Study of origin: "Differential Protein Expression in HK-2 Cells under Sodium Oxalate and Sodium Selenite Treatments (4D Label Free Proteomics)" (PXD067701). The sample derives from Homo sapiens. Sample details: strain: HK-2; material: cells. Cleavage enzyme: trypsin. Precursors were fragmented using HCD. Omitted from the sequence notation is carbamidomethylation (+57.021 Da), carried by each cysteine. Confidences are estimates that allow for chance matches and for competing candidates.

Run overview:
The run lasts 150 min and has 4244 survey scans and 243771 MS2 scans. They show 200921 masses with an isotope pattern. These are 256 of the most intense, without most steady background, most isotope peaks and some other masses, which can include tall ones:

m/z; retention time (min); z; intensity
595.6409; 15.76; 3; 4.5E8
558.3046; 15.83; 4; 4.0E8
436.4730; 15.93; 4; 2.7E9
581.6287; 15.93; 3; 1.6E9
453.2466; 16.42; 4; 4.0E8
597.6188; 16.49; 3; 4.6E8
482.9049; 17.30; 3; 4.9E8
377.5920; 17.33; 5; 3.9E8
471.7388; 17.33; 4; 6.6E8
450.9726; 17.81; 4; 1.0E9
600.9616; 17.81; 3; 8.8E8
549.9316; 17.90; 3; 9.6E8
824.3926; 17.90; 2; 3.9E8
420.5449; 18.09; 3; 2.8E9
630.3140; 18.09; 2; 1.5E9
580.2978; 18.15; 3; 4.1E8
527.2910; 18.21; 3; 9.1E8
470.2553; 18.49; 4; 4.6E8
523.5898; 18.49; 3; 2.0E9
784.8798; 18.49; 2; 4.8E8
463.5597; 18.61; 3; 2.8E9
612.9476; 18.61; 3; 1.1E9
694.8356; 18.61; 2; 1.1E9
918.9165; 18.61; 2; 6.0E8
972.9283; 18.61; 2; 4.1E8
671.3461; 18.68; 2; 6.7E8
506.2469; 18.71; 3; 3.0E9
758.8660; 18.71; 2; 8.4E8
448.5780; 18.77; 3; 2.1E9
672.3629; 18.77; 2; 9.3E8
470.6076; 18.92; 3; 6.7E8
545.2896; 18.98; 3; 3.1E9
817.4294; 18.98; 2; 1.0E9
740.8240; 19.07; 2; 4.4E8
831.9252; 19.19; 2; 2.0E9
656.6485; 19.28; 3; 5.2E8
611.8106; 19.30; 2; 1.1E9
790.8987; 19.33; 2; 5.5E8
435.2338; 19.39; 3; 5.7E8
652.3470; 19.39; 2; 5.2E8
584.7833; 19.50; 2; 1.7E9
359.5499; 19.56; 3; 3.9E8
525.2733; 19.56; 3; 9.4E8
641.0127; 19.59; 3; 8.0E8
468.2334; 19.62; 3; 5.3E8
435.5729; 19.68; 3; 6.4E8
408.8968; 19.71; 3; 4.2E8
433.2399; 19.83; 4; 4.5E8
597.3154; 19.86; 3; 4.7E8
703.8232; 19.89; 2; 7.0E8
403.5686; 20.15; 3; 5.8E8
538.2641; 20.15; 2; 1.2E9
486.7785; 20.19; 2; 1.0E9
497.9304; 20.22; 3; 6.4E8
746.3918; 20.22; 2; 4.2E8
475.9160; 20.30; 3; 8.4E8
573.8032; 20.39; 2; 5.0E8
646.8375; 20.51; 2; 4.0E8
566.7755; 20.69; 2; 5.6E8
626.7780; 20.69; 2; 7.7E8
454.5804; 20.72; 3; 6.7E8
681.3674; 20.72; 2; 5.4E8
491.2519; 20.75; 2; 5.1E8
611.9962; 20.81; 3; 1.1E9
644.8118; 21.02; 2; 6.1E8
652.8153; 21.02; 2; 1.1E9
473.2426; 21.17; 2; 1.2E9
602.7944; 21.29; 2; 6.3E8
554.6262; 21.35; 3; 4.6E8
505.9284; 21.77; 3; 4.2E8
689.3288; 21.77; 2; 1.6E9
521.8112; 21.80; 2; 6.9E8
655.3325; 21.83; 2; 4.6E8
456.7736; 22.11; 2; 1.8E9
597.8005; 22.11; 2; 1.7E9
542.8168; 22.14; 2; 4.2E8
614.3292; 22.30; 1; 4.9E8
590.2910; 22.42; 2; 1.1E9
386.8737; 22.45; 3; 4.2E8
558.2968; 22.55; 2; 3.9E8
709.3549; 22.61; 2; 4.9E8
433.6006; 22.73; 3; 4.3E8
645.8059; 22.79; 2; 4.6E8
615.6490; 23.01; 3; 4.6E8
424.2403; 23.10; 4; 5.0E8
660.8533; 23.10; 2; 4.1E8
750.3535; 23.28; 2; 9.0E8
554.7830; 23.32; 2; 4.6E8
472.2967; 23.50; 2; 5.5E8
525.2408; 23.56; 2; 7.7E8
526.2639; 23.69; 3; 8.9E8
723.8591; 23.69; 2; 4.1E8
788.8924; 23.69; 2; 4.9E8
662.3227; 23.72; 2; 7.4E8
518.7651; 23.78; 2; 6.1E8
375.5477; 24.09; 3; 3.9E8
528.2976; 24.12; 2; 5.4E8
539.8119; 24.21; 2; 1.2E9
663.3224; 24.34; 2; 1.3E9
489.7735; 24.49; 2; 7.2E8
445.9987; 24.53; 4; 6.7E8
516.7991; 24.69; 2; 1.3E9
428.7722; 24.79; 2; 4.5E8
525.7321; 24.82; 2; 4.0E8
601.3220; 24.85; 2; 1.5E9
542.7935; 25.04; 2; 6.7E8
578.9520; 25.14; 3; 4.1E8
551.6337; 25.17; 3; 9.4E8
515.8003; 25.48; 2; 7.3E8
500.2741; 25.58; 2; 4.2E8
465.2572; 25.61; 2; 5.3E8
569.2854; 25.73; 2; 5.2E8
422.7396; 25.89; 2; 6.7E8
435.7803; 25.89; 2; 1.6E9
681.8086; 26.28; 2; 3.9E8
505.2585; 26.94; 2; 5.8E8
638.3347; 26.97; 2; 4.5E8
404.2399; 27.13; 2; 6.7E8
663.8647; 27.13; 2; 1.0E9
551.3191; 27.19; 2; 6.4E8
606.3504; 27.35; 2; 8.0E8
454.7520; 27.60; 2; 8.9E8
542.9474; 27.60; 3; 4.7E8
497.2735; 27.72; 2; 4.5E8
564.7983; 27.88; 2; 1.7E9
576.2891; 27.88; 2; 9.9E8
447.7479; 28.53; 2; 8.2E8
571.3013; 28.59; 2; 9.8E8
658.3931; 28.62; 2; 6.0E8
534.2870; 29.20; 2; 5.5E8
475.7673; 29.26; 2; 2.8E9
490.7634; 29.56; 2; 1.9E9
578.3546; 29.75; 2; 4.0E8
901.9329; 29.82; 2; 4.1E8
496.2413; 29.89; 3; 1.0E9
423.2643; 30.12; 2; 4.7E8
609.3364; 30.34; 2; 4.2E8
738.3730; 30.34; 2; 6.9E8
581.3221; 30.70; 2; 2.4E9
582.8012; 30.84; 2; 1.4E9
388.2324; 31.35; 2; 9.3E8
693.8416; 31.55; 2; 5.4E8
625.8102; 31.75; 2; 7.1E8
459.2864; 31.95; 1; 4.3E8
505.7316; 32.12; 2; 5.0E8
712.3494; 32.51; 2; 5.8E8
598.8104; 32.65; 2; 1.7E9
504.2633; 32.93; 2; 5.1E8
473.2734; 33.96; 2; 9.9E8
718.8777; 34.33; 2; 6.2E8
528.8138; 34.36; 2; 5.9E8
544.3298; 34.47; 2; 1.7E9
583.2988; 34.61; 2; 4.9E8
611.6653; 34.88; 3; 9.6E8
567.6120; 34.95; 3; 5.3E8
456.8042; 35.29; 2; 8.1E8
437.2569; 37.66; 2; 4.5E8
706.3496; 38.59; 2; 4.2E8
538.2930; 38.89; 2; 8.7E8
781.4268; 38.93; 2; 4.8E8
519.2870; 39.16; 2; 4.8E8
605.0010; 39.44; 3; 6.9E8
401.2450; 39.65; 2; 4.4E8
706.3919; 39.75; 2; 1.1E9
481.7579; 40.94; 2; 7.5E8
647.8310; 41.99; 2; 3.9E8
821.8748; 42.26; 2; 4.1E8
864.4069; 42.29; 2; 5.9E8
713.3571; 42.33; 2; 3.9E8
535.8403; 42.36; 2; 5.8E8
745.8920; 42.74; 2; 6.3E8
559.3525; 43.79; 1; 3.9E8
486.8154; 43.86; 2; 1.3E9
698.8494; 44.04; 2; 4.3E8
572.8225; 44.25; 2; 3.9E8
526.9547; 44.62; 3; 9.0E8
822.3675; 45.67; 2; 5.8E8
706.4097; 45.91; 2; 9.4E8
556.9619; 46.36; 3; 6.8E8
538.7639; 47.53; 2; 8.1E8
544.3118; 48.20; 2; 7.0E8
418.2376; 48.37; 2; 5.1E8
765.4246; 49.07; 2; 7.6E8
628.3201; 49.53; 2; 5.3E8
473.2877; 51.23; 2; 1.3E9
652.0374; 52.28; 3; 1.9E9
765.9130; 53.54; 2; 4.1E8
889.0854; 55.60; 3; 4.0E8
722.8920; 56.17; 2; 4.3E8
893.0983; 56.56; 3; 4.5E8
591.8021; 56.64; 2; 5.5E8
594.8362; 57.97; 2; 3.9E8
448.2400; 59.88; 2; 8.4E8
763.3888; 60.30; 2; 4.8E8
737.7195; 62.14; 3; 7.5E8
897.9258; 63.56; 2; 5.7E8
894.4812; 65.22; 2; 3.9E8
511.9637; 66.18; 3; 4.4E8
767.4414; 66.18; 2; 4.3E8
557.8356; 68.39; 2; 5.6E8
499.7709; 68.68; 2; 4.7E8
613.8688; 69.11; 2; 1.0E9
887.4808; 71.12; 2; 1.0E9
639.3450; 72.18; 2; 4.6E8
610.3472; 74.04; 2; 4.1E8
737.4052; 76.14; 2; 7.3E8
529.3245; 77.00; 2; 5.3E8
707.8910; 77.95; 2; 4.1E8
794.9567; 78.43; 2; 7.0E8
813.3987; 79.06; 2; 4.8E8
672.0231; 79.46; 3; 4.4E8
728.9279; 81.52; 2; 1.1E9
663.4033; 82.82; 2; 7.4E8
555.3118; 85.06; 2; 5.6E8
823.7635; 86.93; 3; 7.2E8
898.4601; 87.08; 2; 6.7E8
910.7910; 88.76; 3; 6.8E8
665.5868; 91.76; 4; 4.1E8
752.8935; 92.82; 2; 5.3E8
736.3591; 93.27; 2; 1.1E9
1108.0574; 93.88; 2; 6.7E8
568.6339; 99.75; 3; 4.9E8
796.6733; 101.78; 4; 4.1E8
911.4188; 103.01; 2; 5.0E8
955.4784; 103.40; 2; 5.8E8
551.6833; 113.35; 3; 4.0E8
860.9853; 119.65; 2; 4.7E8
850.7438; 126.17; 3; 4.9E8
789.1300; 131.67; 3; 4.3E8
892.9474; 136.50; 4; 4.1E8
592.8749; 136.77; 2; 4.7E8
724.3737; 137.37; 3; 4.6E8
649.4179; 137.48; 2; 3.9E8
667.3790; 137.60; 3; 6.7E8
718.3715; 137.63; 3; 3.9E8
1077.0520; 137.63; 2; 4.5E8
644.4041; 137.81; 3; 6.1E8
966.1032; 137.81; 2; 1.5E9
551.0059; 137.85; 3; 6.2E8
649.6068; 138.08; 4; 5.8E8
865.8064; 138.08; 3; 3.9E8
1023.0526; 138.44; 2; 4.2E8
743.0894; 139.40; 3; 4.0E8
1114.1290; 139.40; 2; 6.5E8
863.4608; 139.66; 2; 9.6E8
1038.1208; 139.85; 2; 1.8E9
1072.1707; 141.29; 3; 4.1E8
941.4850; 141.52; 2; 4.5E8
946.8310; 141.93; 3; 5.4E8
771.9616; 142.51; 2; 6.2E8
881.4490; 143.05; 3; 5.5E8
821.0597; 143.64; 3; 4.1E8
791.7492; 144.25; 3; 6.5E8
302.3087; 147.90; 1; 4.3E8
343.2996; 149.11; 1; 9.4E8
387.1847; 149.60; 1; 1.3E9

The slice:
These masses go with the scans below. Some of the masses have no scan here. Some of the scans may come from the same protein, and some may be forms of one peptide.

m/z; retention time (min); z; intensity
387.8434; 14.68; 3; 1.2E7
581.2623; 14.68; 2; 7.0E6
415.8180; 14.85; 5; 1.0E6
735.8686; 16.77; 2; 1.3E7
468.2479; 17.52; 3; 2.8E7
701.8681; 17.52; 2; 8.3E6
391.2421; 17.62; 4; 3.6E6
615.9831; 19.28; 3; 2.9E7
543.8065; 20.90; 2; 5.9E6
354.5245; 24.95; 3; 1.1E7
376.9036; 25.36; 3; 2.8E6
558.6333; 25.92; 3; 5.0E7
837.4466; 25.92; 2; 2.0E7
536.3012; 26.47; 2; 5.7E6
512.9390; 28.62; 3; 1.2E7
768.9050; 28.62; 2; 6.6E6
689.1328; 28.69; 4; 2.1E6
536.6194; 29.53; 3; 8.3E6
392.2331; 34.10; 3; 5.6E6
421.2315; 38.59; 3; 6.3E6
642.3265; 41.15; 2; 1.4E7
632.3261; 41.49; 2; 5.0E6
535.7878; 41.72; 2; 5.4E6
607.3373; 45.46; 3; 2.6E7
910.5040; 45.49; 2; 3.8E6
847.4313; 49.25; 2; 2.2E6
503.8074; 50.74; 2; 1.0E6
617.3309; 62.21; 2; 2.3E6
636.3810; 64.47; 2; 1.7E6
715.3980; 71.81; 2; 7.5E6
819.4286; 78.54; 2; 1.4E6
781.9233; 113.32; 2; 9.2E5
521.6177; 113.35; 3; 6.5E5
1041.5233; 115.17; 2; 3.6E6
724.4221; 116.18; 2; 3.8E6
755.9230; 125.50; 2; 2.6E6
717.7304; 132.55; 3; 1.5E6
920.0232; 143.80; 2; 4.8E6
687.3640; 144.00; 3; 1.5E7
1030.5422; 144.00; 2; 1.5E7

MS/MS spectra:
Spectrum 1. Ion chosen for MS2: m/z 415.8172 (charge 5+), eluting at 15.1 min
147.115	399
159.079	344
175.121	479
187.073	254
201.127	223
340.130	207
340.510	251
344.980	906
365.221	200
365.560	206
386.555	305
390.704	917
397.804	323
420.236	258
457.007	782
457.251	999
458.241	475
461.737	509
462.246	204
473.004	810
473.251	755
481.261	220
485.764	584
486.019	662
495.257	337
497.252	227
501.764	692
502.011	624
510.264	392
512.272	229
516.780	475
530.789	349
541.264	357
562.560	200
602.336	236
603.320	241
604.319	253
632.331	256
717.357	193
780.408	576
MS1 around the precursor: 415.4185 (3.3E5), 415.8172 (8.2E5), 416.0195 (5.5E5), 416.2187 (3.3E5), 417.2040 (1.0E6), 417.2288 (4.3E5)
Fragment assignments: no ion series assigned
Matches: unknown

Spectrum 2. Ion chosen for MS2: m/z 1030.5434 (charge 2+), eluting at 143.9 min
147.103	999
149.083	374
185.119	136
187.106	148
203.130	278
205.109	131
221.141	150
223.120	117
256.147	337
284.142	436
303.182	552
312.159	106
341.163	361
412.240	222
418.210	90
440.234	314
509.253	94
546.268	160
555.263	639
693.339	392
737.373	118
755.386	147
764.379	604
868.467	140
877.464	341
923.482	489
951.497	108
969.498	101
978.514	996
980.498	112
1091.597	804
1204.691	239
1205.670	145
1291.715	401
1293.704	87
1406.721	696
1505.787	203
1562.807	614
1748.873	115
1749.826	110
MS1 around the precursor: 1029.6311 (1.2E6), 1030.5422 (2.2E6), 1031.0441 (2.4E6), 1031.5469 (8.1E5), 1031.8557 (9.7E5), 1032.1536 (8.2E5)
Fragment assignments: 303.182 is y2 +QR | 418.210 is y3 +D | 546.268 is y4 +Q | 693.339 is y5 +F | 764.379 is y6 +A | 877.464 is y7 +L | 978.514 is y8 +T | 1091.597 is y9 +I | 1204.691 is y10 +L | 1291.715 is y11 +S | 923.482 is y16++ | 312.159 is b3 +DVP | 555.263 is b5 +WG | 256.147 is int. PW-CO | 284.142 is int. PW | 341.163 is int. PWG | 440.234 is int. VPWG
Matches: {"DVPWGVDSLITLAFQDQR": "high"}

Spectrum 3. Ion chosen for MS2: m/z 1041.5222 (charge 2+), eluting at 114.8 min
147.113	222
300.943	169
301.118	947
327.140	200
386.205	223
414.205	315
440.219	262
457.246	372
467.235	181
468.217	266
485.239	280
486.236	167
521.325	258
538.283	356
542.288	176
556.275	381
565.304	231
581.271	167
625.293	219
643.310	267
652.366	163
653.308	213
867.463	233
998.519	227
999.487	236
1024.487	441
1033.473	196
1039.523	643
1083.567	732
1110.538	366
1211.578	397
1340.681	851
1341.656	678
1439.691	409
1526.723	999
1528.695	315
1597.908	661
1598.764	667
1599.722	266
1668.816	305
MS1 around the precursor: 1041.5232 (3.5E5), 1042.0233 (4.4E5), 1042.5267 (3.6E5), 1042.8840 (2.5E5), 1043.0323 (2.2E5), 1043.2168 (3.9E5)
Fragment assignments: 147.113 is y1 +K | 867.463 is y7 | 1039.523 is y9 +GD | 1110.538 is y10 +A | 1211.578 is y11 +T | 1439.691 is y13 +VE | 1526.723 is y14 +S | 1668.816 is y16 +AA | 301.118 is b3 +N[+0.9840]GQ | 414.205 is b4 +L | 485.239 is b5 +A | 556.275 is b6 +A | 643.310 is b7 +S | 468.217 is b5-NH3 | 625.293 is b7-H2O | 386.205 is a4
Matches: {"N[+0.9840]GQLAASVETAGDSELFLMK": "fairly high"}

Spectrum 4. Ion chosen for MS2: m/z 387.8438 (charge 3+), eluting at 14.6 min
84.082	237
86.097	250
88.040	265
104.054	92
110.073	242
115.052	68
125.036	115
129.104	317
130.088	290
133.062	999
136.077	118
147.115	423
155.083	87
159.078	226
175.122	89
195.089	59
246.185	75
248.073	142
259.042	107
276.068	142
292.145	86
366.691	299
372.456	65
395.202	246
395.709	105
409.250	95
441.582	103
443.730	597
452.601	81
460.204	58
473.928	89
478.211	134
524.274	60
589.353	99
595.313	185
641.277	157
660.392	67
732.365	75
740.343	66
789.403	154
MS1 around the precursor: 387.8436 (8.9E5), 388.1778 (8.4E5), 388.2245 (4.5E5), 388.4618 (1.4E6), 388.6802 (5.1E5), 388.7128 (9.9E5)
Fragment assignments: 147.115 is y1 +K | 246.185 is y2 +V | 409.250 is y3 +Y | 524.274 is y4 +D | 595.313 is y5 +A | 732.365 is y6 +H | 366.691 is y6++ | 789.403 is y7 +G | 395.202 is y7++ | 443.730 is y8++ +P | 276.068 is b2 +DC | 129.104 is y1-H2O | 130.088 is y1-NH3 | 88.040 is a1 | 248.073 is a2 | 155.083 is int. PG | 195.089 is int. GH | 292.145 is int. PGH | 478.211 is int. PGHAD | 641.277 is int. PGHADY | 84.082 is imm. K-NH3 | 110.073 is imm. H | 136.077 is imm. Y
Matches: {"DCPGHADYVK": "high"}

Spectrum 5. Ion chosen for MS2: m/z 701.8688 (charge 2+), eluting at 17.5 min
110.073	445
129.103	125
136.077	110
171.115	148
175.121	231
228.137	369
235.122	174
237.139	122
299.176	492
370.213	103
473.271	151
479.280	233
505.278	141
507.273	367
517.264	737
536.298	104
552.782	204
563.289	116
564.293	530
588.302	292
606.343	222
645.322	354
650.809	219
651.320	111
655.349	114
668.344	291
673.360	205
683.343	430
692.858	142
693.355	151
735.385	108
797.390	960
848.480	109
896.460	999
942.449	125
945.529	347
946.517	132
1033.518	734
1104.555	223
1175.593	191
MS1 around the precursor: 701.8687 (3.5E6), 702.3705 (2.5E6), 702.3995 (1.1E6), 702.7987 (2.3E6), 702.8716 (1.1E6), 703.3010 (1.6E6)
Fragment assignments: 175.121 is y1 +R | 505.278 is y5 | 668.344 is y6 +Y | 797.390 is y7 +E | 896.460 is y8 +V | 1033.518 is y9 +H | 517.264 is y9++ | 1104.555 is y10 +A | 552.782 is y10++ | 1175.593 is y11 +A | 588.302 is y11++ | 645.322 is y12++ +N | 228.137 is b2 +IN | 299.176 is b3 +A | 370.213 is b4 +A | 507.273 is b5 +H | 606.343 is b6 +V | 735.385 is b7 +E | 651.320 is y6-NH3 | 479.280 is a5 | 692.858 is p-H2O++ | 693.355 is p-NH3++ | 237.139 is int. HV | 110.073 is imm. H | 136.077 is imm. Y
Matches: {"INAAHVEYSTAAR": "high"}

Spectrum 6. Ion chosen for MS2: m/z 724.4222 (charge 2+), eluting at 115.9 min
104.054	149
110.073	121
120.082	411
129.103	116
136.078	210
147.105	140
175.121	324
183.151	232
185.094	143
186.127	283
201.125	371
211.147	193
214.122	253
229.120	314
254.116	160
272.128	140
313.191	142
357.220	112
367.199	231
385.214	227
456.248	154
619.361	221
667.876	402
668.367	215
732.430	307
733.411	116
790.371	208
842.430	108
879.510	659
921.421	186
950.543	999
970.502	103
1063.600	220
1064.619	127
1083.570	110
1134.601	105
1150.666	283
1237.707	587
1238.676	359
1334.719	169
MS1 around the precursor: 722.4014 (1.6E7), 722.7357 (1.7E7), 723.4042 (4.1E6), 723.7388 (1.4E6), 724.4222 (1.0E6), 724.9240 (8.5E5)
Fragment assignments: 175.121 is y1 +R | 732.430 is y6 | 879.510 is y7 +F | 950.543 is y8 +A | 1150.666 is y10 +SI | 1237.707 is y11 +S | 619.361 is y11++ | 1334.719 is y12 +P | 667.876 is y12++ | 211.147 is b2 +IP | 385.214 is b4 +SS | 367.199 is b4-H2O | 183.151 is a2 | 357.220 is a4 | 185.094 is int. PS | 201.125 is int. SI | 254.116 is int. PSS-H2O | 272.128 is int. PSS | 456.248 is int. PSSIA | 120.082 is imm. F
Matches: {"IPSSIAFLTTLER": "high"}

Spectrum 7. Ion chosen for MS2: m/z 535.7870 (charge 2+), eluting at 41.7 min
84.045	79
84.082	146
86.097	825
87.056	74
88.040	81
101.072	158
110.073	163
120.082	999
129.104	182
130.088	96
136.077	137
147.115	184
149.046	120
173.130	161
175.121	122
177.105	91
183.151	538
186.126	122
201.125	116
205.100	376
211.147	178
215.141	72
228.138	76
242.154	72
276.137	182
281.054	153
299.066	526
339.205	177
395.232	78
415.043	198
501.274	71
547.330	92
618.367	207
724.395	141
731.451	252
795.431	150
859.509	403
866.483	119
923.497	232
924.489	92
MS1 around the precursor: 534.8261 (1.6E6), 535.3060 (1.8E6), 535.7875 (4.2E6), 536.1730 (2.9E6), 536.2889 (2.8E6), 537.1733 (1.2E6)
Fragment assignments: 147.115 is y1 +K | 395.232 is y3 +FT | 724.395 is y6 +SEL | 795.431 is y7 +A | 923.497 is y9 +GA | 205.100 is b2 +FG | 276.137 is b3 +A | 129.104 is y1-H2O | 130.088 is y1-NH3 | 177.105 is a2 | 84.045 is imm. E-H2O | 84.082 is imm. K-NH3 | 86.097 is imm. L/I | 120.082 is imm. F
Matches: {"FGAASELFTK": "high"}

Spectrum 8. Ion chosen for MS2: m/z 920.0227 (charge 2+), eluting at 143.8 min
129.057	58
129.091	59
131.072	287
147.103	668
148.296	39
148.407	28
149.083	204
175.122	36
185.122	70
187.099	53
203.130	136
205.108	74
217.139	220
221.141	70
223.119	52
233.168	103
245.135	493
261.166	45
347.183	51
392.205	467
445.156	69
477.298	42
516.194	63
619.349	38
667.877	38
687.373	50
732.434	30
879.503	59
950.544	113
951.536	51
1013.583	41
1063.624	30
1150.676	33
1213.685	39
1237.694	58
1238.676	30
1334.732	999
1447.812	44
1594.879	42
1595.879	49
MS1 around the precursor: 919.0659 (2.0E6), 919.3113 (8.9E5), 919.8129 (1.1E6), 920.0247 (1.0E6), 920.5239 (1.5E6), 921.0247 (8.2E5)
Relative to scan 6, the neutral mass is about 391.20 Da heavier. Shared peaks include that scan's y1, y6, y7, y8, y11, y12 and y12++.
Fragment assignments: 175.122 is y1 +R | 619.349 is y5 | 732.434 is y6 +L | 879.503 is y7 +F | 950.544 is y8 +A | 1063.624 is y9 +I | 1237.694 is y11 +SS | 1334.732 is y12 +P | 667.877 is y12++ | 1447.812 is y13 +I | 245.135 is b2 +MI | 392.205 is b3 +F | 217.139 is a2
Matches: {"MIFIPSSIAFLTTLER": "high"}

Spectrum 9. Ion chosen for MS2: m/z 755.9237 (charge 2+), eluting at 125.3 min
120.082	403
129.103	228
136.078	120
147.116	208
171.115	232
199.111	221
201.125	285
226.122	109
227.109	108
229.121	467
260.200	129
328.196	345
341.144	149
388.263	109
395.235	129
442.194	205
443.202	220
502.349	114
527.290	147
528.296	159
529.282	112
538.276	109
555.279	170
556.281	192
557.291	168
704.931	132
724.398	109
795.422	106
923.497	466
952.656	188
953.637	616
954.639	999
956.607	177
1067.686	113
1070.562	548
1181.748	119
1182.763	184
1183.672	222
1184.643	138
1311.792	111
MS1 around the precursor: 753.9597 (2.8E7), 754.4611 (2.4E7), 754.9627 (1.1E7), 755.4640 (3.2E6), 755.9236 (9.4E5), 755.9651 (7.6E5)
Compared with scan 7, this peptide measures about 440.27 Da heavier. Recurring here: scan 7's y1, y3, y6, y7 and y9.
Fragment assignments: 147.116 is y1 +K | 395.235 is y3 +FT | 724.398 is y6 +SEL | 795.422 is y7 +A | 923.497 is y9 +GA | 1070.562 is y10 +F | 1183.672 is y11 +I | 229.121 is b2 +EV | 328.196 is b3 +V | 129.103 is y1-H2O | 201.125 is a2 | 120.082 is imm. F
Matches: {"EVVIFGAASELFTK": "high"}

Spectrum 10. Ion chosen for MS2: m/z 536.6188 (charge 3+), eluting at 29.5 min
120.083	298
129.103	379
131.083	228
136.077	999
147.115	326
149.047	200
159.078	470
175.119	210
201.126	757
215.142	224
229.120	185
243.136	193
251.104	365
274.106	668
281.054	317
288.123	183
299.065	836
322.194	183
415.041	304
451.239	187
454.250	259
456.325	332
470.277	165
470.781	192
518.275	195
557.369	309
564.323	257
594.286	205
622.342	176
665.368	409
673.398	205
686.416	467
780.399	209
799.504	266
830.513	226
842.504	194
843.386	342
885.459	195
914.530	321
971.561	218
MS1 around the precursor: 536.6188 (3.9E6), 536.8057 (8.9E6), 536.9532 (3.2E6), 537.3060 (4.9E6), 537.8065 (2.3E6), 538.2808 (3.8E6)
Fragment assignments: 175.119 is y1 +R | 322.194 is y2 +F | 451.239 is y3 +E | 564.323 is y4 +L | 665.368 is y5 +T | 885.459 is y7 +GY | 454.250 is b4 | 622.342 is b6 +PA | 780.399 is b8 +TG | 120.083 is imm. F | 136.077 is imm. Y
Matches: {"ARPEPATGYTLEFR": "high"}

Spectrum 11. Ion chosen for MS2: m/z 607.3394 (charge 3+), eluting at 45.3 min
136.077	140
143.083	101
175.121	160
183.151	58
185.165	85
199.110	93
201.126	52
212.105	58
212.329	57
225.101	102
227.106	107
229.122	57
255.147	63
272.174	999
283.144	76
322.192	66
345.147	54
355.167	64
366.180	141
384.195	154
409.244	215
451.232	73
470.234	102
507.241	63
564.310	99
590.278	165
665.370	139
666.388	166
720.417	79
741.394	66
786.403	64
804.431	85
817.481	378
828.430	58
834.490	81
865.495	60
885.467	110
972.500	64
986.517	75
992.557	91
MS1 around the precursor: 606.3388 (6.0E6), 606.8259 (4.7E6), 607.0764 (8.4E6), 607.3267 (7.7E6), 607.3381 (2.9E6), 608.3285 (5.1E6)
Relative to scan 10, the neutral mass is about 212.16 Da heavier. Shared peaks include scan 10's y1, y2, y3, y4, y5 and y7. Moved by the same mass: scan 10's b6 to 834.490 (b8 here), b8 to 992.557 (b10 here).
Fragment assignments: 175.121 is y1 +R | 322.192 is y2 +F | 451.232 is y3 +E | 564.310 is y4 +L | 665.370 is y5 +T | 828.430 is y6 +Y | 885.467 is y7 +G | 986.517 is y8 +T | 804.431 is y14++ | 666.388 is b6 | 834.490 is b8 +PA | 992.557 is b10 +TG | 741.394 is b14-NH3++ | 185.165 is a2 | 136.077 is imm. Y
Matches: {"LVARPEPATGYTLEFR": "high"}

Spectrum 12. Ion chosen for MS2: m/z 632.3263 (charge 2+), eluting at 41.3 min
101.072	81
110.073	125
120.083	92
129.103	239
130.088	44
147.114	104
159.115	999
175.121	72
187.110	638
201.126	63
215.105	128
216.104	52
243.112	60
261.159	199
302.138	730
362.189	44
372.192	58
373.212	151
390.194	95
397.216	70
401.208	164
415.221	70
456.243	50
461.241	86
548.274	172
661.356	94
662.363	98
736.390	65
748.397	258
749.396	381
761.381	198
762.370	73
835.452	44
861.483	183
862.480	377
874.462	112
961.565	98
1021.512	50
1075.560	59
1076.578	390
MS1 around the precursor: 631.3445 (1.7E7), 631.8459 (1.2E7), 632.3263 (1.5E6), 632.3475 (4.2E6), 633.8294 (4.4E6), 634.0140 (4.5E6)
Fragment assignments: 175.121 is y1 +R | 761.381 is y6 | 874.462 is y7 +I | 243.112 is b3 +AGN | 101.072 is a2 | 120.083 is imm. F
Matches: {"AGNFICQALNR": "medium", "TSIPTINM[+15.9949]ENK": "very low"}
Another sequence also explains some of the peaks.

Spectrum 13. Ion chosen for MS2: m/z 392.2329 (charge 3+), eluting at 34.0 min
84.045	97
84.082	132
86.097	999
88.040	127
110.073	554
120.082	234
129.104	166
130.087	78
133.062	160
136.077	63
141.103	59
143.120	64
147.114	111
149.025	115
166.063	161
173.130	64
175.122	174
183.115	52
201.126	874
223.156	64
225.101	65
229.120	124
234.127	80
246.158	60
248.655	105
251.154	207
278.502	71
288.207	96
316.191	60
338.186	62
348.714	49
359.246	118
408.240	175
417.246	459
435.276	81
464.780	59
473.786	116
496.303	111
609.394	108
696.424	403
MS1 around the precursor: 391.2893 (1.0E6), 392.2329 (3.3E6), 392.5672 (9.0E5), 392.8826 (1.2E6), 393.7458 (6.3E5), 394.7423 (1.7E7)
Fragment assignments: 175.122 is y1 +R | 246.158 is y2 +A | 359.246 is y3 +L | 496.303 is y4 +H | 248.655 is y4++ | 609.394 is y5 +I | 696.424 is y6 +S | 348.714 is y6++ | 417.246 is y7++ +H | 473.786 is y8++ +I | 229.120 is b2 +DI | 408.240 is y7-H2O++ | 464.780 is y8-H2O++ | 88.040 is a1 | 201.126 is a2 | 223.156 is int. IH-CO | 225.101 is int. HS | 251.154 is int. IH | 338.186 is int. IHS | 435.276 is int. IHLA | 86.097 is imm. L/I | 110.073 is imm. H
Matches: {"DIIHSIHLAR": "high"}

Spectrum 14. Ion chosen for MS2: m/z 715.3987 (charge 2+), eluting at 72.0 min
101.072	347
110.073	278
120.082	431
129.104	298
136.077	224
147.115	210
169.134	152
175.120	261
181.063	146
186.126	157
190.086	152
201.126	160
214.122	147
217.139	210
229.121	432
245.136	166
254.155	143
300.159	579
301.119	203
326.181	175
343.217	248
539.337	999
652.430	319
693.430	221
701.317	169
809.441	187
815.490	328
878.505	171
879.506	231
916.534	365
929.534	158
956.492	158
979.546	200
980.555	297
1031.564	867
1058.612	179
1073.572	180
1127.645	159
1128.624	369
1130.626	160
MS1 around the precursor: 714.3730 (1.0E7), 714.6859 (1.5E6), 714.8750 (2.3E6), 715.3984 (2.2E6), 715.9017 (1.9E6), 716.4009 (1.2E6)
Fragment assignments: 175.120 is y1 +R | 343.217 is y3 +PA | 539.337 is y5 +PV | 652.430 is y6 +I | 815.490 is y7 +Y | 916.534 is y8 +T | 1031.564 is y9 +D | 1130.626 is y10 +V | 229.121 is b2 +LD | 300.159 is b3 +A | 326.181 is y3-NH3 | 201.126 is a2 | 136.077 is imm. Y
Matches: {"LDAVDTYIPVPAR": "high"}

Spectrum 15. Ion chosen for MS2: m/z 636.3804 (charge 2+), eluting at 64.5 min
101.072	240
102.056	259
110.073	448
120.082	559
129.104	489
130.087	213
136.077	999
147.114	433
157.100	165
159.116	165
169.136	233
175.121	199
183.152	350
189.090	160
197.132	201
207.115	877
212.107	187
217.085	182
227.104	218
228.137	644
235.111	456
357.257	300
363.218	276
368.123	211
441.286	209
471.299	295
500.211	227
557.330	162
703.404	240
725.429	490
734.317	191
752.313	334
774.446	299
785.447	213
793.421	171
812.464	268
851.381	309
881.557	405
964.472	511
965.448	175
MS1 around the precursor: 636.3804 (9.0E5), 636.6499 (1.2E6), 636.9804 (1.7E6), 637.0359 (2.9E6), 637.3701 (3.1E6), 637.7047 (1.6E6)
Fragment assignments: 147.114 is y1 +K | 471.299 is y4 +PNL | 881.557 is y8 | 228.137 is b2 +IN | 129.104 is y1-H2O | 130.087 is y1-NH3 | 136.077 is imm. Y
Matches: {"INYPVLTPNLK": "medium"}

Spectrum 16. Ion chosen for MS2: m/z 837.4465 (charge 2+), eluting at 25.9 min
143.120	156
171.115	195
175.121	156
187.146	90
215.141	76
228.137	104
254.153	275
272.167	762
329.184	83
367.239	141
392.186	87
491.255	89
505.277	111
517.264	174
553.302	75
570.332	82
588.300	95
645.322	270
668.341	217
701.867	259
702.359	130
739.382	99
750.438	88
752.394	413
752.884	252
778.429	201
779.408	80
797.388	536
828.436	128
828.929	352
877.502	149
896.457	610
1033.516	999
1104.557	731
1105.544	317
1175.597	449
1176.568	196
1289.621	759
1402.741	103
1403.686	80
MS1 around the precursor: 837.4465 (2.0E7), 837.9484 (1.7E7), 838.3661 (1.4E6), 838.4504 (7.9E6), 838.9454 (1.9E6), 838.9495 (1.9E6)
Relative to scan 5, this peptide measures about 271.16 Da heavier. The peaks in common include scan 5's y7, y8, y9, y9++, y10, y11, y11++ and y12++. Moved by the same mass: that scan's b3 to 570.332 (b6 here), b5 to 778.429 (b8 here), b6 to 877.502 (b9 here).
Fragment assignments: 175.121 is y1 +R | 505.277 is y5 | 668.341 is y6 +Y | 797.388 is y7 +E | 896.457 is y8 +V | 1033.516 is y9 +H | 517.264 is y9++ | 1104.557 is y10 +A | 1175.597 is y11 +A | 588.300 is y11++ | 645.322 is y12++ +N | 701.867 is y13++ +I | 752.394 is y14++ +T | 171.115 is b2 +GI | 272.167 is b3 +T | 570.332 is b6 +INA | 778.429 is b8 +AH | 877.502 is b9 +V | 254.153 is b3-H2O | 367.239 is b4-H2O | 553.302 is b6-NH3 | 143.120 is a2 | 750.438 is a8 | 828.436 is p-H2O++ | 828.929 is p-NH3++ | 187.146 is int. IT-CO | 215.141 is int. IT | 228.137 is int. IN | 329.184 is int. TIN | 392.186 is int. VEY
Matches: {"GITINAAHVEYSTAAR": "high"}

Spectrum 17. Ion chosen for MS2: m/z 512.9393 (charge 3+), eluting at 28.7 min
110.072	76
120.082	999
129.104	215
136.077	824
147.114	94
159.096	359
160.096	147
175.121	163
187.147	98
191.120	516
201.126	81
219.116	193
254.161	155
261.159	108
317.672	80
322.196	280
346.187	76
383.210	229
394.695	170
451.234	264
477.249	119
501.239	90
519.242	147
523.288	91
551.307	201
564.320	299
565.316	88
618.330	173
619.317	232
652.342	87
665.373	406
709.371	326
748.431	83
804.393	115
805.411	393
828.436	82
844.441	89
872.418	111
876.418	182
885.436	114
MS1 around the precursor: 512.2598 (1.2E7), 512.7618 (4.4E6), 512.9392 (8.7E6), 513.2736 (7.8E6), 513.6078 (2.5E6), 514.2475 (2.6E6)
Relative to scan 10, the neutral mass is about 71.04 Da lighter. The peaks in common include scan 10's y1, y2, y3, y4 and y5. Shifted by that mass: that scan's b4 to 383.210 (b3 here), b6 to 551.307 (b5 here), b8 to 709.371 (b7 here).
Fragment assignments: 175.121 is y1 +R | 322.196 is y2 +F | 451.234 is y3 +E | 564.320 is y4 +L | 665.373 is y5 +T | 828.436 is y6 +Y | 885.436 is y7 +G | 254.161 is b2 +RP | 383.210 is b3 +E | 551.307 is b5 +PA | 652.342 is b6 +T | 709.371 is b7 +G | 872.418 is b8 +Y | 317.672 is b6-H2O++ | 346.187 is b7-H2O++ | 844.441 is a8 | 120.082 is imm. F | 136.077 is imm. Y
Matches: {"RPEPATGYTLEFR": "high"}

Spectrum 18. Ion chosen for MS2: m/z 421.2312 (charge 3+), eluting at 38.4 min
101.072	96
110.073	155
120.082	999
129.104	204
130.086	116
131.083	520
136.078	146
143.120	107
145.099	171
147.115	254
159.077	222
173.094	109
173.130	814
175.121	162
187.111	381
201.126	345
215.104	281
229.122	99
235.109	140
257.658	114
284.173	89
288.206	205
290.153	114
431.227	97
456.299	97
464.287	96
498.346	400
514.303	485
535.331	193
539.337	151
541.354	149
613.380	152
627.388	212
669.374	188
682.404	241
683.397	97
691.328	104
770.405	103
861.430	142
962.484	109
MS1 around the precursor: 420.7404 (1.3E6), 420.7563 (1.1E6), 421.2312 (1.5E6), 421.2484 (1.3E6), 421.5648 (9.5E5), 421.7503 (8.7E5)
Fragment assignments: 147.115 is y1 +K | 284.173 is y2 +H | 691.328 is y5 +EMF | 861.430 is y7 +GI | 431.227 is y7++ | 962.484 is y8 +T | 201.126 is b2 +TV | 129.104 is y1-H2O | 130.086 is y1-NH3 | 173.130 is a2 | 110.073 is imm. H | 120.082 is imm. F
Matches: {"TVVTGIEMFHK": "high"}

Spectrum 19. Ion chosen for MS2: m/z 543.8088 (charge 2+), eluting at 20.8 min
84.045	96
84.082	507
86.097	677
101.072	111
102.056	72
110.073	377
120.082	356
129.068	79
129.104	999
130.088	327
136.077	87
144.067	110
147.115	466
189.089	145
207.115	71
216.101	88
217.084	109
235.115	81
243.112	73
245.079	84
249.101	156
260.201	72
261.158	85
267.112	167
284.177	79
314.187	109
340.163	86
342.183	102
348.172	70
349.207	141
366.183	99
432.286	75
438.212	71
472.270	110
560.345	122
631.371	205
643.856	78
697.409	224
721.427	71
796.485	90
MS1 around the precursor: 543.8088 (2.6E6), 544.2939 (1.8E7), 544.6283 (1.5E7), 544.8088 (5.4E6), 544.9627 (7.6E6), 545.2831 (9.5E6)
Fragment assignments: 147.115 is y1 +K | 261.158 is y2 +N | 721.427 is y6 | 267.112 is b2 +EH | 366.183 is b3 +V | 129.104 is y1-H2O | 130.088 is y1-NH3 | 249.101 is b2-H2O | 348.172 is b3-H2O | 102.056 is a1 | 84.045 is imm. E-H2O | 84.082 is imm. K-NH3 | 110.073 is imm. H | 136.077 is imm. Y
Matches: {"EHVVVYVNK": "high"}

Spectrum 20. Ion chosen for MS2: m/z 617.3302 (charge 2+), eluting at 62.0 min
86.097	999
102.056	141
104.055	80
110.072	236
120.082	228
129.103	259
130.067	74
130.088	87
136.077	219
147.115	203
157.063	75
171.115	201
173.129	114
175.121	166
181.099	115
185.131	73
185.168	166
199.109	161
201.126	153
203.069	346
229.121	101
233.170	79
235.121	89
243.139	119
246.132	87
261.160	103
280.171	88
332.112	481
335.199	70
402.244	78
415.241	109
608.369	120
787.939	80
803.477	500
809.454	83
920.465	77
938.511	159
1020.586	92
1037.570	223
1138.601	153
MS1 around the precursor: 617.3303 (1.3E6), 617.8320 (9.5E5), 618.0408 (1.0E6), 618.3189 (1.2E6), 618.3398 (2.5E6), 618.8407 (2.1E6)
Fragment assignments: 147.115 is y1 +K | 803.477 is y7 | 402.244 is y7++ | 203.069 is b2 +SD | 332.112 is b3 +E | 129.103 is y1-H2O | 130.088 is y1-NH3 | 171.115 is int. GL | 201.126 is int. EV-CO | 229.121 is int. EV | 415.241 is int. PGLF | 86.097 is imm. L/I | 102.056 is imm. E | 120.082 is imm. F
Matches: {"SDEVPGLFIEK": "medium"}

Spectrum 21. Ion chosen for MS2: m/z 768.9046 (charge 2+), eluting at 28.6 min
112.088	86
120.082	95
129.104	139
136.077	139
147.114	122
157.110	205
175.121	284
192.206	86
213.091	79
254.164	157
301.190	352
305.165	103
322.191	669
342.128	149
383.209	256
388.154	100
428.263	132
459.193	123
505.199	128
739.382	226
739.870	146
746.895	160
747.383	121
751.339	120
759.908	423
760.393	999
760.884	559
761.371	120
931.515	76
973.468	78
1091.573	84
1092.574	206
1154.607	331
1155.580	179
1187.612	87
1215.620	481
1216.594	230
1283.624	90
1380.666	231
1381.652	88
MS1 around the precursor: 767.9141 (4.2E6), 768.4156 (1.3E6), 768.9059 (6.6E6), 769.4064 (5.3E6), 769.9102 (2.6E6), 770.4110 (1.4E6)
Same neutral mass as scan 17, at another charge and at about the same time. Recurring here: that scan's b2, b3, y1 and y2.
Fragment assignments: 175.121 is y1 +R | 322.191 is y2 +F | 1154.607 is y10 | 1283.624 is y11 +E | 1380.666 is y12 +P | 254.164 is b2 +RP | 383.209 is b3 +E | 973.468 is b9 | 1215.620 is b11 +LE | 157.110 is y1-H2O | 305.165 is y2-NH3 | 1187.612 is a11 | 759.908 is p-H2O++ | 760.393 is p-NH3++ | 112.088 is imm. R-NH3 | 120.082 is imm. F | 136.077 is imm. Y
Matches: {"RPEPATGYTLEFR": "high"}

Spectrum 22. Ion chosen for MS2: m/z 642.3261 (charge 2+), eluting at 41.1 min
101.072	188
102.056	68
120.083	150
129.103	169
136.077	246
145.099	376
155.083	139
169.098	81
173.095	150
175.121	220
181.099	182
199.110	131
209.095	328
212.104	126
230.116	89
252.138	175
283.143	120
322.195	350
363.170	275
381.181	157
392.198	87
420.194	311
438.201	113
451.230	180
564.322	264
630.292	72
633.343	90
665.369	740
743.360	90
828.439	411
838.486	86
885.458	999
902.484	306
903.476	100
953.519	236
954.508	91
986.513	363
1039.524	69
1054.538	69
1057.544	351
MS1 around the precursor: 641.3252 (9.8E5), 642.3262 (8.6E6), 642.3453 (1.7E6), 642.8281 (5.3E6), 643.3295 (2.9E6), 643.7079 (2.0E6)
Against scan 17, the neutral mass is about 253.16 Da lighter. The peaks in common include scan 17's y1, y2, y3, y4, y5 and y6.
Fragment assignments: 175.121 is y1 +R | 322.195 is y2 +F | 451.230 is y3 +E | 564.322 is y4 +L | 665.369 is y5 +T | 828.439 is y6 +Y | 885.458 is y7 +G | 986.513 is y8 +T | 1057.544 is y9 +A | 1039.524 is y9-H2O | 209.095 is b2-H2O | 381.181 is b4-H2O | 438.201 is b5-H2O | 102.056 is a1 | 199.110 is a2 | 145.099 is int. AT-CO | 155.083 is int. AT-H2O | 169.098 is int. PA | 173.095 is int. AT | 212.104 is int. ATG-H2O | 230.116 is int. ATG | 120.083 is imm. F | 136.077 is imm. Y
Matches: {"EPATGYTLEFR": "high"}

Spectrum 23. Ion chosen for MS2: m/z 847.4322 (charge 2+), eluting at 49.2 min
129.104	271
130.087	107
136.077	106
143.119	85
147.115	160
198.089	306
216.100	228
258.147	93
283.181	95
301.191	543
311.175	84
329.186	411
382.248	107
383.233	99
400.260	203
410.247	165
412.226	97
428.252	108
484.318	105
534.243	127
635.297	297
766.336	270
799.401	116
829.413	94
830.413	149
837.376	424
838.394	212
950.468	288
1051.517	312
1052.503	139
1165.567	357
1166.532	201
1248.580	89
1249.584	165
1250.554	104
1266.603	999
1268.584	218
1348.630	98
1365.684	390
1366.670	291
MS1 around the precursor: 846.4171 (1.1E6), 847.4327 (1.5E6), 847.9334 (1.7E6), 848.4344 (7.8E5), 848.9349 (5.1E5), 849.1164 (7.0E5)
Fragment assignments: 147.115 is y1 +K | 534.243 is y4 +EEE | 635.297 is y5 +T | 766.336 is y6 +M | 837.376 is y7 +A | 950.468 is y8 +L | 1051.517 is y9 +T | 1165.567 is y10 +N | 1266.603 is y11 +T | 1365.684 is y12 +V | 216.100 is b3 +GTG | 329.186 is b4 +L | 428.252 is b5 +V | 129.104 is y1-H2O | 130.087 is y1-NH3 | 258.147 is y2-H2O | 1248.580 is y11-H2O | 1249.584 is y11-NH3 | 1348.630 is y12-NH3 | 198.089 is b3-H2O | 311.175 is b4-H2O | 410.247 is b5-H2O | 301.191 is a4 | 400.260 is a5
Matches: {"GTGLVTNTLAMTEEEK": "high"}

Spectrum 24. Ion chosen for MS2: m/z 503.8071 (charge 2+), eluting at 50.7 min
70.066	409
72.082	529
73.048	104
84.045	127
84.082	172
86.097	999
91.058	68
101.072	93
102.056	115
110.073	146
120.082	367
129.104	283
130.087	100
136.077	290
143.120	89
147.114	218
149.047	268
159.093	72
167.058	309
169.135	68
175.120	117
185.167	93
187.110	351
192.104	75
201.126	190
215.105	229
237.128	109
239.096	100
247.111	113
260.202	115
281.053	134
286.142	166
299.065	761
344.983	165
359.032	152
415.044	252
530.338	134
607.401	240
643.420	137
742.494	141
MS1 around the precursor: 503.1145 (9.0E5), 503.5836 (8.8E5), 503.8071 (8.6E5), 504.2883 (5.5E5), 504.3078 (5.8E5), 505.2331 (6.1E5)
Fragment assignments: 175.120 is y1 +R | 530.338 is y4 +LIE | 643.420 is y5 +I | 742.494 is y6 +V | 247.111 is b2-H2O | 237.128 is a2 | 72.082 is imm. V | 84.045 is imm. E-H2O | 86.097 is imm. L/I | 102.056 is imm. E | 136.077 is imm. Y
Matches: {"YTVILIER": "medium"}

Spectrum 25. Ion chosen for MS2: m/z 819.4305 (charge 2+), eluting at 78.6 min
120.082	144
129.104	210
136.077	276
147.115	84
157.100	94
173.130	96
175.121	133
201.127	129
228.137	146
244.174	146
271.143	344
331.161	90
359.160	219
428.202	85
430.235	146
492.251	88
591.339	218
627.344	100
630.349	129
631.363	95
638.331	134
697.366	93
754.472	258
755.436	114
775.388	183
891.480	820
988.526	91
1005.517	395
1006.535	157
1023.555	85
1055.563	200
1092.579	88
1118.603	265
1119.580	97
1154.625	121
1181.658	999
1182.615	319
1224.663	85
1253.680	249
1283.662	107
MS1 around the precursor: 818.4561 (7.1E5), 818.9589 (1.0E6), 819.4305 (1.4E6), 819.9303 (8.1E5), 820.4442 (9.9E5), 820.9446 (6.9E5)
Fragment assignments: 175.121 is y1 +R | 638.331 is y5 | 891.480 is y8 +PGV | 1005.517 is y9 +N | 1118.603 is y10 +L | 120.082 is imm. F | 136.077 is imm. Y
Matches: {"GELGYLNPGVFTQSR": "fairly high"}

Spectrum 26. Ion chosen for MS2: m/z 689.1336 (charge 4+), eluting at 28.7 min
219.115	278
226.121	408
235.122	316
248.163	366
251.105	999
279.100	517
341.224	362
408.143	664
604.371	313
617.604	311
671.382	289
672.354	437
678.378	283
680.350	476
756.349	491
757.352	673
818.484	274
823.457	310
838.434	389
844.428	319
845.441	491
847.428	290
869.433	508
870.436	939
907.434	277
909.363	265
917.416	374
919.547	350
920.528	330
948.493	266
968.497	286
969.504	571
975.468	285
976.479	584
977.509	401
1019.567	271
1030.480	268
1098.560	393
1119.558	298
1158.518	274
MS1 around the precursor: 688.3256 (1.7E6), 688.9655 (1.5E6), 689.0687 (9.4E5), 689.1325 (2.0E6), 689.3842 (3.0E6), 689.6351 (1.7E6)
Fragment assignments: 248.163 is y2 +TK | 604.371 is y6 | 818.484 is y8 +TL | 919.547 is y9 +T | 847.428 is b8 | 948.493 is b9 +T | 968.497 is b18++ | 838.434 is y16-NH3++ | 226.121 is b2-H2O
Matches: {"DKPHVNVGTIGHVDHGK[+43.0058]TTLTAAITK": "very low"}

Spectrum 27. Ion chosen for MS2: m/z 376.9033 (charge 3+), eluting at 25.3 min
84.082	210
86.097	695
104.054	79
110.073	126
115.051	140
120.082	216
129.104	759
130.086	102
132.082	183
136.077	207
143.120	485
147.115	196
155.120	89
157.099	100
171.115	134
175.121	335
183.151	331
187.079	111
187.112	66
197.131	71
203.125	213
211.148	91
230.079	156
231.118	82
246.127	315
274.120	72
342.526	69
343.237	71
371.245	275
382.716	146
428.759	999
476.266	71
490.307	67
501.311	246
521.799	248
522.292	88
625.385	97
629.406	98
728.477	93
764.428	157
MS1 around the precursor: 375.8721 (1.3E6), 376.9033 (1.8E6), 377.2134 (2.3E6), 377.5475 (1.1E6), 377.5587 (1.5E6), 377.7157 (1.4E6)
Fragment assignments: 147.115 is y1 +K | 501.311 is y5 | 629.406 is y6 +K | 728.477 is y7 +V | 171.115 is b2 +GL | 129.104 is y1-H2O | 130.086 is y1-NH3 | 143.120 is a2 | 84.082 is imm. K-NH3 | 86.097 is imm. L/I | 104.054 is imm. M
Matches: {"GLVMVKPGSIK": "fairly high"}

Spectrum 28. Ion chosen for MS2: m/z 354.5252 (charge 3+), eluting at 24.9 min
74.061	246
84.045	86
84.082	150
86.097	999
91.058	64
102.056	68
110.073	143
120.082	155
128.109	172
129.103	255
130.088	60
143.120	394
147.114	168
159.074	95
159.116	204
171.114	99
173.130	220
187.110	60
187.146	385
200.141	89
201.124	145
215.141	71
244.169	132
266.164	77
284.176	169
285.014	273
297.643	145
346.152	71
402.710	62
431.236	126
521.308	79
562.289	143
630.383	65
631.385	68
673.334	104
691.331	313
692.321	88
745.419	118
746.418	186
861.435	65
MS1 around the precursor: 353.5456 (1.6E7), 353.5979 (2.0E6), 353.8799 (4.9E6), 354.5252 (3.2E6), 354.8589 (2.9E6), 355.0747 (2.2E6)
Against scan 18, this peptide measures about 200.12 Da lighter. Recurring here: that scan's y1, y2, y5 and y7.
Fragment assignments: 147.114 is y1 +K | 74.061 is y1++ | 284.176 is y2 +H | 431.236 is y3 +F | 562.289 is y4 +M | 691.331 is y5 +E | 402.710 is y6++ +I | 861.435 is y7 +G | 201.124 is b2 +VT | 129.103 is y1-H2O | 130.088 is y1-NH3 | 266.164 is y2-H2O | 173.130 is a2 | 143.120 is int. GI-CO | 171.114 is int. GI | 84.045 is imm. E-H2O | 84.082 is imm. K-NH3 | 86.097 is imm. L/I | 102.056 is imm. E | 110.073 is imm. H | 120.082 is imm. F
Matches: {"VTGIEMFHK": "high"}

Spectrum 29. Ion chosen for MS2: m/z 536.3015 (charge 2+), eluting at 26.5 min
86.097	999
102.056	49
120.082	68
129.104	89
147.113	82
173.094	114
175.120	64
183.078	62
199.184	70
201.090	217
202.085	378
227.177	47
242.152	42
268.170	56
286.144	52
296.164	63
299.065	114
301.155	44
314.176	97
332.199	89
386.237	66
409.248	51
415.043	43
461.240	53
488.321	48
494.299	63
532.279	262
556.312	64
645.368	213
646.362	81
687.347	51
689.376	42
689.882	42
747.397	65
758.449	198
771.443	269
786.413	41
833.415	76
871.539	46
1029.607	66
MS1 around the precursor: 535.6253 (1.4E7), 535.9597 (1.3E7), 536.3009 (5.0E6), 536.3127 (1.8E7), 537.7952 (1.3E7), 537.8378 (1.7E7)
Fragment assignments: 175.120 is y1 +R | 488.321 is y4 +SLI | 771.443 is y7 +PAD | 202.085 is b2 +SN | 301.155 is b3 +V | 268.170 is int. VPA | 86.097 is imm. L/I
Matches: {"SNVPADSLIR": "low"}

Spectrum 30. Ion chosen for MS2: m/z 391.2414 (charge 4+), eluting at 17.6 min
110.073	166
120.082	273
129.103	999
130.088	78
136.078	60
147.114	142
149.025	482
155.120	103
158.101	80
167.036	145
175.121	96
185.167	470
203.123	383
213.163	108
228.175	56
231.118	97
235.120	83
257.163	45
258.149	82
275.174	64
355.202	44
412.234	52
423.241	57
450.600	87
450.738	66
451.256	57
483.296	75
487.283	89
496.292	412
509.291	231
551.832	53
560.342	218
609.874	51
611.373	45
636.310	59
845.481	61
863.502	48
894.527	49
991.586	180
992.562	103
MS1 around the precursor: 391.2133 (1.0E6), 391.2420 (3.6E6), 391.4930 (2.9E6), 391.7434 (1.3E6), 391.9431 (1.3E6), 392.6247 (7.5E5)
Fragment assignments: 147.114 is y1 +K | 275.174 is y2 +Q | 412.234 is y3 +H | 509.291 is y4 +P | 894.527 is y8 | 991.586 is y9 +P | 496.292 is y9++ | 560.342 is y10++ +K | 609.874 is y11++ +V | 450.600 is y12+++ +M | 213.163 is b2 +LV | 129.103 is y1-H2O | 130.088 is y1-NH3 | 257.163 is y2-H2O | 258.149 is y2-NH3 | 487.283 is y9-H2O++ | 551.832 is y10-NH3++ | 185.167 is a2 | 203.123 is int. VM-CO | 228.175 is int. VK | 231.118 is int. VM | 235.120 is int. PH | 355.202 is int. PGSI | 483.296 is int. PGSIK | 110.073 is imm. H
Matches: {"LVMVKPGSIKPHQK": "high"}

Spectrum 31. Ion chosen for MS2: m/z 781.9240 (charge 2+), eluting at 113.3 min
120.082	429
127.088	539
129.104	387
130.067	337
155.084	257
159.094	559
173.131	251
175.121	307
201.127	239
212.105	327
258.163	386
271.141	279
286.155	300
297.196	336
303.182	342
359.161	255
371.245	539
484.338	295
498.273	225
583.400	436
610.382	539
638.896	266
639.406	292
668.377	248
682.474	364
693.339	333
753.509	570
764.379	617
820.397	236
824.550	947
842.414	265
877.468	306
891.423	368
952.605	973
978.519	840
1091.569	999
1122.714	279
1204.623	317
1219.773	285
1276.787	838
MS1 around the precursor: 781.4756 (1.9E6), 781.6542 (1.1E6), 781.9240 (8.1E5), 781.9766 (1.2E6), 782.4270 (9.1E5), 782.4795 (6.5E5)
Compared with scan 2, this peptide measures about 497.24 Da lighter. The peaks in common include that scan's y2, y5, y6, y7 and y8.
Fragment assignments: 175.121 is y1 +R | 303.182 is y2 +Q | 693.339 is y5 +FQD | 764.379 is y6 +A | 877.468 is y7 +L | 978.519 is y8 +T | 359.161 is b4 | 286.155 is y2-NH3 | 668.377 is b7-H2O | 129.104 is a2 | 120.082 is imm. F
Matches: {"GVDSLITLAFQDQR": "high"}

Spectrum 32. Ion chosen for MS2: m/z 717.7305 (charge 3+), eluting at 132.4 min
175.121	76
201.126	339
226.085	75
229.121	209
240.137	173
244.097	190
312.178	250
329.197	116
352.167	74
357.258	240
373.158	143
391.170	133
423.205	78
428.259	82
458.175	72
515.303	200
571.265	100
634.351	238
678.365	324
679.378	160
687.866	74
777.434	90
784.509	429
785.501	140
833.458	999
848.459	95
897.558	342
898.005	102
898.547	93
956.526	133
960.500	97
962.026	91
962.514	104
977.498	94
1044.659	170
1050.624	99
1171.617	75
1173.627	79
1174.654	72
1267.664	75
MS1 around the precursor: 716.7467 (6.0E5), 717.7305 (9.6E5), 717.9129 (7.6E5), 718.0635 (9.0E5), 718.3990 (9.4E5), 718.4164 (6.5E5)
Fragment assignments: 175.121 is y1 +R | 329.197 is y3 +PG | 428.259 is y4 +V | 515.303 is y5 +S | 678.365 is y6 +Y | 777.434 is y7 +V | 848.459 is y8 +A | 977.498 is y9 +E | 1173.627 is y11 +PV | 962.026 is y17++ | 679.378 is y18+++ +L | 229.121 is b2 +DL | 1174.654 is b10 | 687.866 is b12++ +EA | 960.500 is b17++ | 201.126 is a2
Matches: {"DLEKPFLLPVEAVYSVPGR with a sodium ion in place of a proton (+21.982 Da); the site is not settled": "fairly high"}

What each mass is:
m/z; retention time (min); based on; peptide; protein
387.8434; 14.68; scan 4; DCPGHADYVK; TUFM
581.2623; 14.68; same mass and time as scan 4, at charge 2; DCPGHADYVK; TUFM
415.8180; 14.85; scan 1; no label; -
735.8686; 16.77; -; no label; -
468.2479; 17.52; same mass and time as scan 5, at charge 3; INAAHVEYSTAAR; TUFM
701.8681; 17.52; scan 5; INAAHVEYSTAAR; TUFM
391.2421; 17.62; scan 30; LVMVKPGSIKPHQK; TUFM
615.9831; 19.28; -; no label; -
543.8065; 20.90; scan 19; EHVVVYVNK; TUFM
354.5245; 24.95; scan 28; VTGIEMFHK; TUFM
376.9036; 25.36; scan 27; GLVMVKPGSIK; TUFM
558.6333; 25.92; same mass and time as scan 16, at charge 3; GITINAAHVEYSTAAR; TUFM
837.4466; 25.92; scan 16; GITINAAHVEYSTAAR; TUFM
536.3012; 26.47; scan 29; SNVPADSLIR (only a guess); BAZ1B, if the peptide is right
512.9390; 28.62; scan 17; RPEPATGYTLEFR; FSCN1
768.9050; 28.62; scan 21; RPEPATGYTLEFR; FSCN1
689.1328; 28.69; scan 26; DKPHVNVGTIGHVDHGK[+43.0058]TTLTAAITK (only a guess); TUFM, if the peptide is right
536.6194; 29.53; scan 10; ARPEPATGYTLEFR; FSCN1
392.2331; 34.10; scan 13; DIIHSIHLAR; BAZ1B
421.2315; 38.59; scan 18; TVVTGIEMFHK; TUFM
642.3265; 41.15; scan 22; EPATGYTLEFR; FSCN1
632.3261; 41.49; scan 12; AGNFICQALNR (uncertain); HMGCL, if the peptide is right
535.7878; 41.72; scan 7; FGAASELFTK; HMGCL
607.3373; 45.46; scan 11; LVARPEPATGYTLEFR; FSCN1
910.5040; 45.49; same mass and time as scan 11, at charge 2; LVARPEPATGYTLEFR; FSCN1
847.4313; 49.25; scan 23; GTGLVTNTLAMTEEEK; TUFM
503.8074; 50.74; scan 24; YTVILIER (uncertain); SBDS, if the peptide is right
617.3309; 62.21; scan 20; SDEVPGLFIEK (uncertain); BAZ1B, if the peptide is right
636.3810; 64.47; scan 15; INYPVLTPNLK (uncertain); HMGCL, if the peptide is right
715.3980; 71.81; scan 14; LDAVDTYIPVPAR; TUFM
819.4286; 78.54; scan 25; GELGYLNPGVFTQSR; GGCX
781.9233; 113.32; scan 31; GVDSLITLAFQDQR; FSCN1
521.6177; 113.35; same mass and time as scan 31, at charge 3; GVDSLITLAFQDQR; FSCN1
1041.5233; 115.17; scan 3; N[+0.9840]GQLAASVETAGDSELFLMK; FSCN1
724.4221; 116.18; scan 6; IPSSIAFLTTLER; HSD17B11
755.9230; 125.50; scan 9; EVVIFGAASELFTK; HMGCL
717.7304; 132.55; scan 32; DLEKPFLLPVEAVYSVPGR + a sodium ion in place of a proton (+21.982 Da) (site open); TUFM
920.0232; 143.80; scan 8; MIFIPSSIAFLTTLER; HSD17B11
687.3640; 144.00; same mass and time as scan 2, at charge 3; DVPWGVDSLITLAFQDQR; FSCN1
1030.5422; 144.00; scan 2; DVPWGVDSLITLAFQDQR; FSCN1

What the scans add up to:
- Scans 2, 3, 10, 11, 17, 21, 22 and 31: 7 peptides of Fascin (FSCN1, Q16658). These scans cover residues 168-185, 202-217 and 360-379 of its 493 residues.
- Scans 4, 5, 14, 16, 18, 19, 23, 27, 28, 30 and 32: 11 peptides of Elongation factor Tu, mitochondrial (TUFM, P49411). These scans cover residues 108-123, 129-138, 177-185, 243-274, 304-314, 340-354 and 435-450 of its 455 residues. Scan 26 may belong here too.
- Scans 6 and 8: 2 peptides of Estradiol 17-beta-dehydrogenase 11 (HSD17B11, Q8NBQ5). These scans cover residues 256-271 of its 300 residues.
- Scans 7 and 9: 2 peptides of Hydroxymethylglutaryl-CoA lyase, mitochondrial (HMGCL, P35914). These scans cover residues 123-136 of its 325 residues. Scans 12 and 15 may belong here too.